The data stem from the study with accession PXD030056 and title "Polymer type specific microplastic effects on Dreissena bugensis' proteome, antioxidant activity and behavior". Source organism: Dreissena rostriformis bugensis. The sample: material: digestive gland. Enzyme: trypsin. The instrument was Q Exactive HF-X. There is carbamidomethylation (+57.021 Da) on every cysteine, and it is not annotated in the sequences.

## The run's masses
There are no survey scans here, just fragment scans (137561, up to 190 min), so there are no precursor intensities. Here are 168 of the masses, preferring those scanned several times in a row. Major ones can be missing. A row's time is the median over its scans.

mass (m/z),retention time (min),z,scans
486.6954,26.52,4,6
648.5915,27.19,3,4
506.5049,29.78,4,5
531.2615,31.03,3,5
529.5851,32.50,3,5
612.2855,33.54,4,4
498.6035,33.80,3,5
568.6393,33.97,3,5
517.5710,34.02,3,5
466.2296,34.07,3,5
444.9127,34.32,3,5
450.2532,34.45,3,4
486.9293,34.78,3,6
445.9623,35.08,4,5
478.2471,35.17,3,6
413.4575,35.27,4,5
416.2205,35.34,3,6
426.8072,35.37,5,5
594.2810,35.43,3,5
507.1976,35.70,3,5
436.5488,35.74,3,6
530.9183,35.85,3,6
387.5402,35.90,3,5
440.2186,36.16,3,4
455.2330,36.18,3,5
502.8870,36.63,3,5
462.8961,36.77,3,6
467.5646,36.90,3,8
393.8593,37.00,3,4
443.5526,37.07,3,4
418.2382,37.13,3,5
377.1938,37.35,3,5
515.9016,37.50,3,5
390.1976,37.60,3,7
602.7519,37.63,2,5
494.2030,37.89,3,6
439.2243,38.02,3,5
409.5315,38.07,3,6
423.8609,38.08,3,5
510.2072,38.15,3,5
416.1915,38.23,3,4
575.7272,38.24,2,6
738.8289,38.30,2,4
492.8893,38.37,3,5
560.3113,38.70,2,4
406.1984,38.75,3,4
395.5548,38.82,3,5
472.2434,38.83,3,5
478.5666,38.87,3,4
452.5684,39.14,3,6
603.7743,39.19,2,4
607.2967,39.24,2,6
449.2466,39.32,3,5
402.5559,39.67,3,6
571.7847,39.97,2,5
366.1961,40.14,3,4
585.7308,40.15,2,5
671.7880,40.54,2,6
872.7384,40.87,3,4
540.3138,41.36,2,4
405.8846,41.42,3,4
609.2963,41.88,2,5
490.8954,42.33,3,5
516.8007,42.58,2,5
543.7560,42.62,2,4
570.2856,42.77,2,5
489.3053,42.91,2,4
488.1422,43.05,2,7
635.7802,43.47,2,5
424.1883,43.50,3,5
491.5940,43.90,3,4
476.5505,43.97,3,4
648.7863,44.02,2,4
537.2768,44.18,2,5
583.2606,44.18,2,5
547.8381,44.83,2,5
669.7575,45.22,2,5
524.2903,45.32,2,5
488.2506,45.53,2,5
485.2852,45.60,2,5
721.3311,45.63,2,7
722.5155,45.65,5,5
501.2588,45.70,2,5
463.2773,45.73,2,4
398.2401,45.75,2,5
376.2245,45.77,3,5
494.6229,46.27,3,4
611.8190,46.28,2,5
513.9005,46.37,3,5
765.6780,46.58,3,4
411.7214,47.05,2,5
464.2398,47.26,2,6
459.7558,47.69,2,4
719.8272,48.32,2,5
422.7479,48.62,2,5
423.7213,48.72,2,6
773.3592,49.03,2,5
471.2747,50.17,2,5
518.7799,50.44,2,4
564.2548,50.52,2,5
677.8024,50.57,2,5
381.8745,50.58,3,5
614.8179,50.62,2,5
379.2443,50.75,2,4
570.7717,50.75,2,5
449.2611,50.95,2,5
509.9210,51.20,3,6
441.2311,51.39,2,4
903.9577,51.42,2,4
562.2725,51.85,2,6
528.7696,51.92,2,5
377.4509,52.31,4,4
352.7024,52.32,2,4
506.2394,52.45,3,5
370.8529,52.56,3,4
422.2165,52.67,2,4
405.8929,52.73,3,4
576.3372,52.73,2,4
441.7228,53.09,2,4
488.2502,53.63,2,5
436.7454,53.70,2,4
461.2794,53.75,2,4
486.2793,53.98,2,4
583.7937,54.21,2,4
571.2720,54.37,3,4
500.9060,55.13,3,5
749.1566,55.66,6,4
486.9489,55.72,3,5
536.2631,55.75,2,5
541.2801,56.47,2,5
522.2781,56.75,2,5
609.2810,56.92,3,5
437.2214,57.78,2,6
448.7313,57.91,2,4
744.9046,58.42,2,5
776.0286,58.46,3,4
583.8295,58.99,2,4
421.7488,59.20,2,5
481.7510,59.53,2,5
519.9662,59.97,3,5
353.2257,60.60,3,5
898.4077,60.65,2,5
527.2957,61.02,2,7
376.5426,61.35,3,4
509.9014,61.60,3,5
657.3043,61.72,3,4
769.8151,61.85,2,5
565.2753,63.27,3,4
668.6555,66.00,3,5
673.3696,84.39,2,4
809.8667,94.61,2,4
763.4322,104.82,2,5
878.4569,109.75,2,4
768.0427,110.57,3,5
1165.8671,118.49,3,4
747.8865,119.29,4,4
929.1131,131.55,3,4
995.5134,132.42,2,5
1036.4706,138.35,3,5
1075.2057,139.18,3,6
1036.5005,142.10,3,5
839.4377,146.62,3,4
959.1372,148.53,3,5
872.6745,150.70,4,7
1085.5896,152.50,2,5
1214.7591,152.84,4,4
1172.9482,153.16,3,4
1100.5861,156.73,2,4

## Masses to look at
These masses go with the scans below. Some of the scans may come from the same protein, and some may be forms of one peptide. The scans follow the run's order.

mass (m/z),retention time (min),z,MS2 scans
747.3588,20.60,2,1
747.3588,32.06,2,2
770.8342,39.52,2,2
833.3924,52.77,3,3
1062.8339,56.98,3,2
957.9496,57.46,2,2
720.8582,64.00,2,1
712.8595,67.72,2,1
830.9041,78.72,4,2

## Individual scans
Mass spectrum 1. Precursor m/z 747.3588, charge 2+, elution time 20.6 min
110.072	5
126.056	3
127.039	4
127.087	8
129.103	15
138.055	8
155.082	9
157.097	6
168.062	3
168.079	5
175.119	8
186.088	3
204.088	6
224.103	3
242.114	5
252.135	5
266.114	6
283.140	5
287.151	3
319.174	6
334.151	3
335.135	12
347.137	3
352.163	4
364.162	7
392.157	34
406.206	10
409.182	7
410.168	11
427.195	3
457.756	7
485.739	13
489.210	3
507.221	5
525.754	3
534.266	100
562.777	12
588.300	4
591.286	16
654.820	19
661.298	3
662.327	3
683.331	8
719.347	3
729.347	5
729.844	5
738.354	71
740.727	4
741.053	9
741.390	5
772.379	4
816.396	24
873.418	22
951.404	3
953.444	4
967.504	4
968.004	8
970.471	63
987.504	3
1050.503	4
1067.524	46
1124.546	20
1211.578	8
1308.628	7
Peptide: QGPSGPPGPQGQSGSR
Probability correct: 99%
Source protein: Fibrillar collagen NC1 domain-containing protein (DPMN_080188, A0A9D4BRK1, Dreissena polymorpha)
Labelled peaks: int. GP-28 (127.087), int. GP (155.082), b2-18 (168.079), y1 (175.119), b2 (186.088), int. GPS-18 (224.103), int. GPS (242.114), int. GPP (252.135), b3-17 (266.114), b3 (283.140), y3 (319.174), b4-18 (352.163), y4 (406.206), b5-18 (409.182), b5-17 (410.168), b5 (427.195), y10^2 (485.739), b6-17 (507.221), y11-17^2 (525.754), y5 (534.266), y12^2 (562.777), y6 (591.286), y14^2 (654.820), b8-17 (661.298), y15^2 (683.331), y7 (719.347), prec-18^2 (738.354), y8 (816.396), y9 (873.418), y10-17 (953.444), y10 (970.471), y11-17 (1050.503), y11 (1067.524), y12 (1124.546), y13 (1211.578), y14 (1308.628)

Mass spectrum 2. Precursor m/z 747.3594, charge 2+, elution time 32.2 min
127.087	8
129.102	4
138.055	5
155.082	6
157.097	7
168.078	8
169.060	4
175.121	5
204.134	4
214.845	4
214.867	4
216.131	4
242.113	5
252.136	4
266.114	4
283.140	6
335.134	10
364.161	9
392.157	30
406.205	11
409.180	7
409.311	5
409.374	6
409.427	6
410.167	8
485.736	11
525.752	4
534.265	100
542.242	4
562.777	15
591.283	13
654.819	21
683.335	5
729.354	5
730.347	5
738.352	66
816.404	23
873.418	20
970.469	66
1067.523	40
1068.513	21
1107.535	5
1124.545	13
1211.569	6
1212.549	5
Same precursor as scan 1, but 12 min later. Shared peaks include that scan's y10, y10^2, y11, y12, y12^2, y13, y14^2 and y15^2.
Peptide: QGPSGPPGPQGQSGSR
Probability correct: 99%
Source protein: Fibrillar collagen NC1 domain-containing protein (DPMN_080188, A0A9D4BRK1, Dreissena polymorpha)
Labelled peaks: int. GP-28 (127.087), int. GP (155.082), b2-18 (168.078), b2-17 (169.060), y1 (175.121), int. GPS (242.113), int. GPP (252.136), b3-17 (266.114), b3 (283.140), y4 (406.205), b5-18 (409.180), b5-17 (410.167), y10^2 (485.736), y11-17^2 (525.752), y5 (534.265), y12^2 (562.777), y6 (591.283), y14^2 (654.819), y15^2 (683.335), prec-18^2 (738.352), y8 (816.404), y9 (873.418), y10 (970.469), y11 (1067.523), y12 (1124.545), y13 (1211.569)

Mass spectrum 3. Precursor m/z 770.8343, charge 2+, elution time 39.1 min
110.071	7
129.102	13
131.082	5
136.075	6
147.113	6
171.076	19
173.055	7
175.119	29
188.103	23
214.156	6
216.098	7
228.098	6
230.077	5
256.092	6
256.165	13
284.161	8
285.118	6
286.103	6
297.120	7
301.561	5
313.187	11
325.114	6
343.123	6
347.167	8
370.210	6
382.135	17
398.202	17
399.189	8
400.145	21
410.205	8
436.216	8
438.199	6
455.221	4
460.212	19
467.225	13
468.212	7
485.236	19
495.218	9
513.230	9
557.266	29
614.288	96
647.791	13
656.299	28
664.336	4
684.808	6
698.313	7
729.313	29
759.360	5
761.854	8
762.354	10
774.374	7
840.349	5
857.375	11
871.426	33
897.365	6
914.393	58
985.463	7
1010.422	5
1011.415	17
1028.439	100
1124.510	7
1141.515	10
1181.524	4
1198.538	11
Peptide: DGGP[+15.9949]GINGQDGPP[+15.9949]GDR
Probability correct: 90%
Source protein: Fibrillar collagen NC1 domain-containing protein (DPMN_080188, A0A9D4BRK1, Dreissena polymorpha)
Labelled peaks: int. GP[+15.9949] (171.076), b2 (173.055), y1 (175.119), int. GGP[+15.9949] (228.098), b3 (230.077), int. P[+15.9949]GI (284.161), int. GGP[+15.9949]G (285.118), int. P[+15.9949]GD (286.103), b4-18 (325.114), b4 (343.123), y3 (347.167), b5-18 (382.135), int. P[+15.9949]GIN (398.202), b5 (400.145), int. P[+15.9949]GING (455.221), y4 (460.212), a6 (485.236), b6-18 (495.218), b6 (513.230), y5 (557.266), y6 (614.288), y13-17^2 (647.791), y13^2 (656.299), y14^2 (684.808), y7 (729.313), y8-17 (840.349), y8 (857.375), y9-17 (897.365), y9 (914.393), y10-18 (1010.422), y10-17 (1011.415), y10 (1028.439), y11 (1141.515), y12-17 (1181.524), y12 (1198.538)

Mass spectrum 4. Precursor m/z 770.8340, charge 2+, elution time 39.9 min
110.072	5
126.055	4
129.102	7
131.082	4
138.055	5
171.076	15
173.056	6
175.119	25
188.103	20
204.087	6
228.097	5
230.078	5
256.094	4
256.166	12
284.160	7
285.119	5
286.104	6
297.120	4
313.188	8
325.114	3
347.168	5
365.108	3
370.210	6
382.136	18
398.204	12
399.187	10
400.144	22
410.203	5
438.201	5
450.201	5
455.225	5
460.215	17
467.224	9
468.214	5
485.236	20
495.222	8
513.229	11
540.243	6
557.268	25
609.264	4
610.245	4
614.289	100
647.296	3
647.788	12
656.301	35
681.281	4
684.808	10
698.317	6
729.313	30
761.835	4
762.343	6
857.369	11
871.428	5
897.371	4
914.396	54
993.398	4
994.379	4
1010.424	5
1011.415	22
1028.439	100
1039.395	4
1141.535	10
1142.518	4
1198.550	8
The same precursor as scan 3. Shared peaks include that scan's y7, y8, y9, y10, y11, y12, y13^2 and y14^2.
Peptide: DGGP[+15.9949]GINGQDGPP[+15.9949]GDR
Probability correct: 90%
Source protein: Fibrillar collagen NC1 domain-containing protein (DPMN_080188, A0A9D4BRK1, Dreissena polymorpha)
Labelled peaks: int. GP[+15.9949] (171.076), b2 (173.056), y1 (175.119), int. GGP[+15.9949] (228.097), b3 (230.078), int. P[+15.9949]GI (284.160), int. GGP[+15.9949]G (285.119), int. P[+15.9949]GD (286.104), b4-18 (325.114), y3 (347.168), b5-18 (382.136), int. P[+15.9949]GIN (398.204), b5 (400.144), int. P[+15.9949]GING (455.225), y4 (460.215), a6 (485.236), b6-18 (495.222), b6 (513.229), y5-17 (540.243), y5 (557.268), b7-18 (609.264), b7-17 (610.245), y6 (614.289), y13-18^2 (647.296), y13-17^2 (647.788), y13^2 (656.301), y14^2 (684.808), y7 (729.313), prec-18^2 (761.835), prec-18^2+i (762.343), y8 (857.369), y9-17 (897.371), y9 (914.396), y10-18 (1010.424), y10-17 (1011.415), y10 (1028.439), y11 (1141.535), y12 (1198.550)

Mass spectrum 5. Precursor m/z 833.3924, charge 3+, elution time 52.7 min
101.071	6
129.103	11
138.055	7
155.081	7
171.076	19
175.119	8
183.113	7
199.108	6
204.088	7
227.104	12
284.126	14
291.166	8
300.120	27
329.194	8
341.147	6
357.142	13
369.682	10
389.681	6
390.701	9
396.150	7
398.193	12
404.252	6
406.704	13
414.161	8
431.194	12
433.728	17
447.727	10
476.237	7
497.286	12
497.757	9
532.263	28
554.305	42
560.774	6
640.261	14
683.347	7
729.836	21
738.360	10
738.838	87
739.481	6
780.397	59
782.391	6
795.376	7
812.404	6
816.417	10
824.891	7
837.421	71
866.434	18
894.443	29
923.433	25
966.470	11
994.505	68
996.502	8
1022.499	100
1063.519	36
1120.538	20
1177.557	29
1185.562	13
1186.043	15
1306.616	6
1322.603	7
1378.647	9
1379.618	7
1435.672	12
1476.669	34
Peptide: GAP[+15.9949]GERGPQGVPGESGPEGPDGPAGPR
Probability correct: 35%
Source protein: Fibrillar collagen NC1 domain-containing protein (DPMN_080188, A0A9D4BRK1, Dreissena polymorpha), if the peptide is right
Labelled peaks: a2 (101.071), y1 (175.119), b6-17^2 (284.126), int. P[+15.9949]GE (300.120), y3 (329.194), int. GPEG (341.147), b8^2 (369.682), y5 (497.286), y6 (554.305), y16-18^2 (729.836), b8 (738.360), y16^2 (738.838), b10 (923.433), a11 (994.505), b11 (1022.499), y24-17^2 (1120.538), y25^2 (1185.562), y14 (1322.603), y15 (1379.618), y16 (1476.669)

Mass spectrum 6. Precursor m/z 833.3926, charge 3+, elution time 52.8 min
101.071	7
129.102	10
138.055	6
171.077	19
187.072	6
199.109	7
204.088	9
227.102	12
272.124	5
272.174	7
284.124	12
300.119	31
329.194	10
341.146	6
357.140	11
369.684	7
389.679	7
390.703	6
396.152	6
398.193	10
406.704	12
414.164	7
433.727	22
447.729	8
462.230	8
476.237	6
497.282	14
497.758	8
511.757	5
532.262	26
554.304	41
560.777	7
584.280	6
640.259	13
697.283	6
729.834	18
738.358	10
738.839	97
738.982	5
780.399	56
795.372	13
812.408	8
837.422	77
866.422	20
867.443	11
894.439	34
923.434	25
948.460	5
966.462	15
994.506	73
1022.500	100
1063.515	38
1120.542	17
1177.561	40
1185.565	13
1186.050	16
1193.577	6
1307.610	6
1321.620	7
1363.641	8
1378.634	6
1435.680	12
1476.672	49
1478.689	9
Peptide: GAP[+15.9949]GERGPQGVPGESGPEGPDGPAGPR
Probability correct: 35%
Source protein: Fibrillar collagen NC1 domain-containing protein (DPMN_080188, A0A9D4BRK1, Dreissena polymorpha), if the peptide is right
Labelled peaks: a2 (101.071), y2 (272.174), int. PGE (284.124), int. P[+15.9949]GE (300.119), y3 (329.194), int. GPEG (341.146), b8^2 (369.684), y5 (497.282), b11^2 (511.757), y6 (554.304), b6 (584.280), y16-18^2 (729.834), b8 (738.358), y16^2 (738.839), b9 (866.422), b10 (923.434), a11 (994.506), b11 (1022.500), y24-17^2 (1120.542), y25^2 (1185.565), y13 (1193.577), y16 (1476.672)

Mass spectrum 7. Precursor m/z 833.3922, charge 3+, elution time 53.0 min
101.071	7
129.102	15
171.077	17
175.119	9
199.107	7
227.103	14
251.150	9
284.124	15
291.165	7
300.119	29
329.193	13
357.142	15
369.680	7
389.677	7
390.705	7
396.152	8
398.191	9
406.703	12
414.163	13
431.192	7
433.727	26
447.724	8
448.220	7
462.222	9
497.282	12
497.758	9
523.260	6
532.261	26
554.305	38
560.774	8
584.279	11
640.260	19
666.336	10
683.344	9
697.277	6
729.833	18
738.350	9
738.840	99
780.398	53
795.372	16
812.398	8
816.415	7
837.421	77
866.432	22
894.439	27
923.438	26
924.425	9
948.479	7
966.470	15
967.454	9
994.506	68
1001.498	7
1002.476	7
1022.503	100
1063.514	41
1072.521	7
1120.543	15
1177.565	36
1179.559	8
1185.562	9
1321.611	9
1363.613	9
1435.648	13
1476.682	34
Peptide: GAP[+15.9949]GERGPQGVPGESGPEGPDGPAGPR
Probability correct: 30%
Source protein: Fibrillar collagen NC1 domain-containing protein (DPMN_080188, A0A9D4BRK1, Dreissena polymorpha), if the peptide is right
Labelled peaks: a2 (101.071), y1 (175.119), int. PGE (284.124), int. P[+15.9949]GE (300.119), y3 (329.193), b8^2 (369.680), b10^2 (462.222), y5 (497.282), y6 (554.305), b6 (584.279), y16-18^2 (729.833), b8 (738.350), y16^2 (738.840), b10 (923.438), a11 (994.506), b11 (1022.503), y25^2 (1185.562), y16 (1476.682)

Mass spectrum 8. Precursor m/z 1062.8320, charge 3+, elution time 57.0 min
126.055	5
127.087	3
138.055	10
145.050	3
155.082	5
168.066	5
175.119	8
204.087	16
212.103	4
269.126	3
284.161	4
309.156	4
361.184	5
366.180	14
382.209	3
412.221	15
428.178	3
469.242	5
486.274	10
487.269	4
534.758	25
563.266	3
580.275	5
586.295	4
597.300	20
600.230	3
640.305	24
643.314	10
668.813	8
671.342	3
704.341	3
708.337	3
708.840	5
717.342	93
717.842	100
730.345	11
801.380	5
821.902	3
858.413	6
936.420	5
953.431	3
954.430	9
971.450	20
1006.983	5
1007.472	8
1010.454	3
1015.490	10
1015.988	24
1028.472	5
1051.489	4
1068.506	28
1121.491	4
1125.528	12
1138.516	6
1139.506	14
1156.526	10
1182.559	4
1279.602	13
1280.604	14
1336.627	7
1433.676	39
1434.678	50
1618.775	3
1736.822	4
Peptide: TGDKGDSGPVGQGPLQGQPGPMGPP[+15.9949]GASGPQGER
Probability correct: 30%
Other contenders: TGDKGDSGPVGQPGLQGQPGPMGPP[+15.9949]GASGPQGER, 10%
The order of two neighbouring residues is in doubt.
Labelled peaks for the first candidate: y1 (175.119), y3 (361.184), int. PVGQ (382.209), y11^2 (534.758), y12^2 (563.266), y5 (586.295), y6 (643.314), y14-17^2 (668.813), y7 (730.345), y8 (801.380), y9 (858.413), b11-18 (953.431), b11-17 (954.430), b11 (971.450), y21-18^2 (1006.983), y21-17^2 (1007.472), y21^2 (1015.988), y11-17 (1051.489), y11 (1068.506), y12 (1125.528), b13-18 (1138.516), b13-17 (1139.506), b13 (1156.526), b32-17^2 (1433.676)

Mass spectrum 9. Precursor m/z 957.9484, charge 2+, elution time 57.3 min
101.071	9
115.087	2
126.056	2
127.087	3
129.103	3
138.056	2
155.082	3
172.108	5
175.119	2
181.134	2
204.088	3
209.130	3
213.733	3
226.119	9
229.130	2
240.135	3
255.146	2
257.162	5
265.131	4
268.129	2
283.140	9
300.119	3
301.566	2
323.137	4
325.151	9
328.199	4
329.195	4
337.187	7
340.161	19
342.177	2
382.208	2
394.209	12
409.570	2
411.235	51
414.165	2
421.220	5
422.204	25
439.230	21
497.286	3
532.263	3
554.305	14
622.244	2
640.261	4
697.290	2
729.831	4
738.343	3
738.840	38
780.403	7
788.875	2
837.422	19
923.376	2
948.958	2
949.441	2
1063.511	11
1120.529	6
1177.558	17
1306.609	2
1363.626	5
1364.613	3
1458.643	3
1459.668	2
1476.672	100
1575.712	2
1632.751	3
Peptide: GPQGVPGESGPEGPDGPAGPR
Probability correct: 90%
Source protein: Fibrillar collagen NC1 domain-containing protein (DPMN_080188, A0A9D4BRK1, Dreissena polymorpha)
Labelled peaks: imm(Q) (101.071), a2 (127.087), b2 (155.082), y1 (175.119), int. PQ (226.119), a3 (255.146), b3-18 (265.131), b3 (283.140), b4-17 (323.137), y3 (329.195), b4 (340.161), int. PQGV (382.208), a5 (411.235), b5-18 (421.220), b5-17 (422.204), b5 (439.230), y5 (497.286), y6 (554.305), y16-18^2 (729.831), y16^2 (738.840), prec-17^2 (949.441), y16 (1476.672), y18 (1632.751)

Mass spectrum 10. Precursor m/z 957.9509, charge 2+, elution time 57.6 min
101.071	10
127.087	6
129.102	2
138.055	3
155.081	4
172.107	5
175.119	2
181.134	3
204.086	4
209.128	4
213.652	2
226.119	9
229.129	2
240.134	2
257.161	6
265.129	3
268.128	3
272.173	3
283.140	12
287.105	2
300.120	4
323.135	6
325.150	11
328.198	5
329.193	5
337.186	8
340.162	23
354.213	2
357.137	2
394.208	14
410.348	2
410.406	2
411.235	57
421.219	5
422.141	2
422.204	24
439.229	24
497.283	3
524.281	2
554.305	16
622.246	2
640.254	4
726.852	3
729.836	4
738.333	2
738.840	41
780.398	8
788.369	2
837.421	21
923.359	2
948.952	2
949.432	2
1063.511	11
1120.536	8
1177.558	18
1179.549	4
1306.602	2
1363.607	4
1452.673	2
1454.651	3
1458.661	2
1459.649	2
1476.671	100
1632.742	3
The same precursor as scan 9 and at about the same time. Recurring here: scan 9's b4, b5, y1, y3, y5, y6, y16 and y16^2.
Peptide: GPQGVPGESGPEGPDGPAGPR
Probability correct: 90%
Source protein: Fibrillar collagen NC1 domain-containing protein (DPMN_080188, A0A9D4BRK1, Dreissena polymorpha)
Labelled peaks: imm(Q) (101.071), a2 (127.087), b2 (155.081), y1 (175.119), int. PQ (226.119), b3-18 (265.129), y2 (272.173), b3 (283.140), b4-17 (323.135), y3 (329.193), b4 (340.162), a5 (411.235), b5-18 (421.219), b5-17 (422.204), b5 (439.229), y5 (497.283), y6 (554.305), y16-18^2 (729.836), y16^2 (738.840), y17^2 (788.369), prec-18^2 (948.952), prec-17^2 (949.432), y16-18 (1458.661), y16-17 (1459.649), y16 (1476.671)

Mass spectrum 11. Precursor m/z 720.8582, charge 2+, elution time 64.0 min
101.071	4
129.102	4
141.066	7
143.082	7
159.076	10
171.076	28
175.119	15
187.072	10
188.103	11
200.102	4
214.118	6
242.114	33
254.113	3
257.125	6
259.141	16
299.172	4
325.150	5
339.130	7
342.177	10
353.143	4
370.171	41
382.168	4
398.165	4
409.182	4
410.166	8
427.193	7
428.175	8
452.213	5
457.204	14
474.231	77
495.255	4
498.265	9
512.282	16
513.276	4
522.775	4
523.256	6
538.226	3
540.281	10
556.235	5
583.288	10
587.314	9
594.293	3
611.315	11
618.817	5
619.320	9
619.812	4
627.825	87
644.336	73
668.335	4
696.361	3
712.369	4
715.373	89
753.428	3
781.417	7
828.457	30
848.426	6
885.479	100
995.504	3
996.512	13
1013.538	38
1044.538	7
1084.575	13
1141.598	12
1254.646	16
Peptide: GEP[+15.9949]GAQGLAGLP[+15.9949]GER
Probability correct: 75%
Source protein: Fibrillar collagen NC1 domain-containing protein (DPMN_080188, A0A9D4BRK1, Dreissena polymorpha), if the peptide is right
Labelled peaks: imm(Q) (101.071), int. P[+15.9949]G-28 (143.082), a2 (159.076), int. P[+15.9949]G (171.076), y1 (175.119), b2 (187.072), int. AQ (200.102), int. P[+15.9949]GA (242.114), int. GAQ (257.125), int. QGL (299.172), b4-18 (339.130), int. P[+15.9949]GAQ (370.171), b5-18 (410.166), int. P[+15.9949]GAQG (427.193), b5 (428.175), y4-17 (457.204), y4 (474.231), y10-18^2 (498.265), b6-18 (538.226), int. P[+15.9949]GAQGL (540.281), b6 (556.235), y5 (587.314), y13-18^2 (618.817), y13^2 (627.825), y6 (644.336), y7 (715.373), y8 (828.457), y9 (885.479), y10-17 (996.512), y10 (1013.538), y11 (1084.575), y12 (1141.598), y13 (1254.646)

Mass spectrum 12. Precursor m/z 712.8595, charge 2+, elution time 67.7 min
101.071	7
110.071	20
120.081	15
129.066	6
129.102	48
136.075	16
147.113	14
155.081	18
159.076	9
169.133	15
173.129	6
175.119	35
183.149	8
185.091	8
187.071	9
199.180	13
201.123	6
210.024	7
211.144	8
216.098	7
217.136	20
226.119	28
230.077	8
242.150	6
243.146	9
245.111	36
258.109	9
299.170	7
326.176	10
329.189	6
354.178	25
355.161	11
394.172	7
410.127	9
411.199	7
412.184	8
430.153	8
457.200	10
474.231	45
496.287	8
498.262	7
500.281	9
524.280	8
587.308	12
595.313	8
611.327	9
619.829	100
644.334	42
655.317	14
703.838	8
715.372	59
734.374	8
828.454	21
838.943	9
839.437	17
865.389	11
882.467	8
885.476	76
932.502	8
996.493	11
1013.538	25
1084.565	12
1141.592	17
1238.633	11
Peptide: GEPGAQGLAGLP[+15.9949]GER
Probability correct: 70%
Source protein: Fibrillar collagen NC1 domain-containing protein (DPMN_080188, A0A9D4BRK1, Dreissena polymorpha), if the peptide is right
Labelled peaks: imm(Q) (101.071), int. GA (129.066), int. PG (155.081), a2 (159.076), y1 (175.119), b2 (187.071), int. PGA (226.119), int. GLA (242.150), int. QGL (299.170), int. PGAQ (354.178), int. EPGA (355.161), b5-18 (394.172), int. PGAQG (411.199), b5 (412.184), y4-17 (457.200), y4 (474.231), y10-18^2 (498.262), int. PGAQGL (524.280), y5 (587.308), y13^2 (619.829), y6 (644.334), y7 (715.372), y8 (828.454), y9 (885.476), y10-17 (996.493), y10 (1013.538), y11 (1084.565), y12 (1141.592), y13 (1238.633)

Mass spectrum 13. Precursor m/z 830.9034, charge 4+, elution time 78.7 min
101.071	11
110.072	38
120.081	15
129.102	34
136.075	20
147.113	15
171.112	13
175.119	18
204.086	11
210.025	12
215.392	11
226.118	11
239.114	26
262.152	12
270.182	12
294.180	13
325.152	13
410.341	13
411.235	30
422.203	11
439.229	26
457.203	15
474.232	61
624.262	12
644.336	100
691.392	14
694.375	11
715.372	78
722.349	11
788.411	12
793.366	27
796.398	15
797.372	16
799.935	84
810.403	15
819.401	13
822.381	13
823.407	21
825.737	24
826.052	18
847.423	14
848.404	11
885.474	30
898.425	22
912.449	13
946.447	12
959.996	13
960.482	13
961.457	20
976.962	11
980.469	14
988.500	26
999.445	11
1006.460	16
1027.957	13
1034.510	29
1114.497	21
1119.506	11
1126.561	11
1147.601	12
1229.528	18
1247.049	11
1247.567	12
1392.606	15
Peptide: GPQGVPGESGPEGPDGPAGPRGEPGAQGLAGLP[+15.9949]GER
Probability correct: 40%
Source protein: Fibrillar collagen NC1 domain-containing protein (DPMN_080188, A0A9D4BRK1, Dreissena polymorpha), if the peptide is right
Labelled peaks: imm(Q) (101.071), y1 (175.119), int. GPA (226.118), a5 (411.235), b5-17 (422.203), b5 (439.229), y4-17 (457.203), y4 (474.232), y6 (644.336), y7 (715.372), b8 (722.349), y9 (885.474), y31^3 (961.457), b14-17 (1229.528)

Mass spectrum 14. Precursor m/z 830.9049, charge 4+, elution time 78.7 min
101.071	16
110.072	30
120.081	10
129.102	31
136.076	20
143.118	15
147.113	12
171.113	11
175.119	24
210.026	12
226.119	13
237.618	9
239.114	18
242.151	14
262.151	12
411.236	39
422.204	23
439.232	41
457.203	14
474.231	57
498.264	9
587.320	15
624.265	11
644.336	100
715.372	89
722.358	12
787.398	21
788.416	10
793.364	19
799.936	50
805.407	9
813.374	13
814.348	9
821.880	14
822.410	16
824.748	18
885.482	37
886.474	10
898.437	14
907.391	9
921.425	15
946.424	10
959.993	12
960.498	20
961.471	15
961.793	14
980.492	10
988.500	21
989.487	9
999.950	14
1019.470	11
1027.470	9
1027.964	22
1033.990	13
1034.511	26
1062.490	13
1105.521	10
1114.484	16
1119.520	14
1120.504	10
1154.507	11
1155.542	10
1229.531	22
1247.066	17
Peptide: GPQGVPGESGPEGPDGPAGPRGEPGAQGLAGLP[+15.9949]GER
Probability correct: 40%
Source protein: Fibrillar collagen NC1 domain-containing protein (DPMN_080188, A0A9D4BRK1, Dreissena polymorpha), if the peptide is right
Labelled peaks: imm(Q) (101.071), int. GL-28 (143.118), int. GL (171.113), y1 (175.119), int. PQ (226.119), y4^2 (237.618), int. GLA (242.151), a5 (411.236), b5-17 (422.204), b5 (439.232), y4-17 (457.203), y4 (474.231), y10-18^2 (498.264), y5 (587.320), y6 (644.336), y7 (715.372), b8 (722.358), y9 (885.482), b11-17 (946.424), y31^3 (961.471), y21^2 (980.492), b14-17 (1229.531), b28^2 (1247.066)

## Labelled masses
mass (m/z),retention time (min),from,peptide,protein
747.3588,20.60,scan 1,QGPSGPPGPQGQSGSR,Fibrillar collagen NC1 domain-containing protein (A0A9D4BRK1)
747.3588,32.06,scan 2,QGPSGPPGPQGQSGSR,Fibrillar collagen NC1 domain-containing protein (A0A9D4BRK1)
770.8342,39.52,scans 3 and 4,DGGP[+15.9949]GINGQDGPP[+15.9949]GDR,Fibrillar collagen NC1 domain-containing protein (A0A9D4BRK1)
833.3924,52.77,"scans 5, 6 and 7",GAP[+15.9949]GERGPQGVPGESGPEGPDGPAGPR (only a guess),"Fibrillar collagen NC1 domain-containing protein (A0A9D4BRK1), if the peptide is right"
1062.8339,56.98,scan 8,TGDKGDSGPVGQGPLQGQPGPMGPP[+15.9949]GASGPQGER (only a guess),-
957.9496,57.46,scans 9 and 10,GPQGVPGESGPEGPDGPAGPR,Fibrillar collagen NC1 domain-containing protein (A0A9D4BRK1)
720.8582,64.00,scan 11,GEP[+15.9949]GAQGLAGLP[+15.9949]GER (uncertain),"Fibrillar collagen NC1 domain-containing protein (A0A9D4BRK1), if the peptide is right"
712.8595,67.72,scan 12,GEPGAQGLAGLP[+15.9949]GER (uncertain),"Fibrillar collagen NC1 domain-containing protein (A0A9D4BRK1), if the peptide is right"
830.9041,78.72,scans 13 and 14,GPQGVPGESGPEGPDGPAGPRGEPGAQGLAGLP[+15.9949]GER (only a guess),"Fibrillar collagen NC1 domain-containing protein (A0A9D4BRK1), if the peptide is right"

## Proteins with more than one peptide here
- Scans 1, 2, 3, 4, 9 and 10: 3 peptides of Fibrillar collagen NC1 domain-containing protein (DPMN_080188, A0A9D4BRK1, Dreissena polymorpha). These scans cover residues 583-603, 808-823 and 1018-1033 of its 1339 residues. Scans 5, 6, 7, 11, 12, 13 and 14 may belong here too.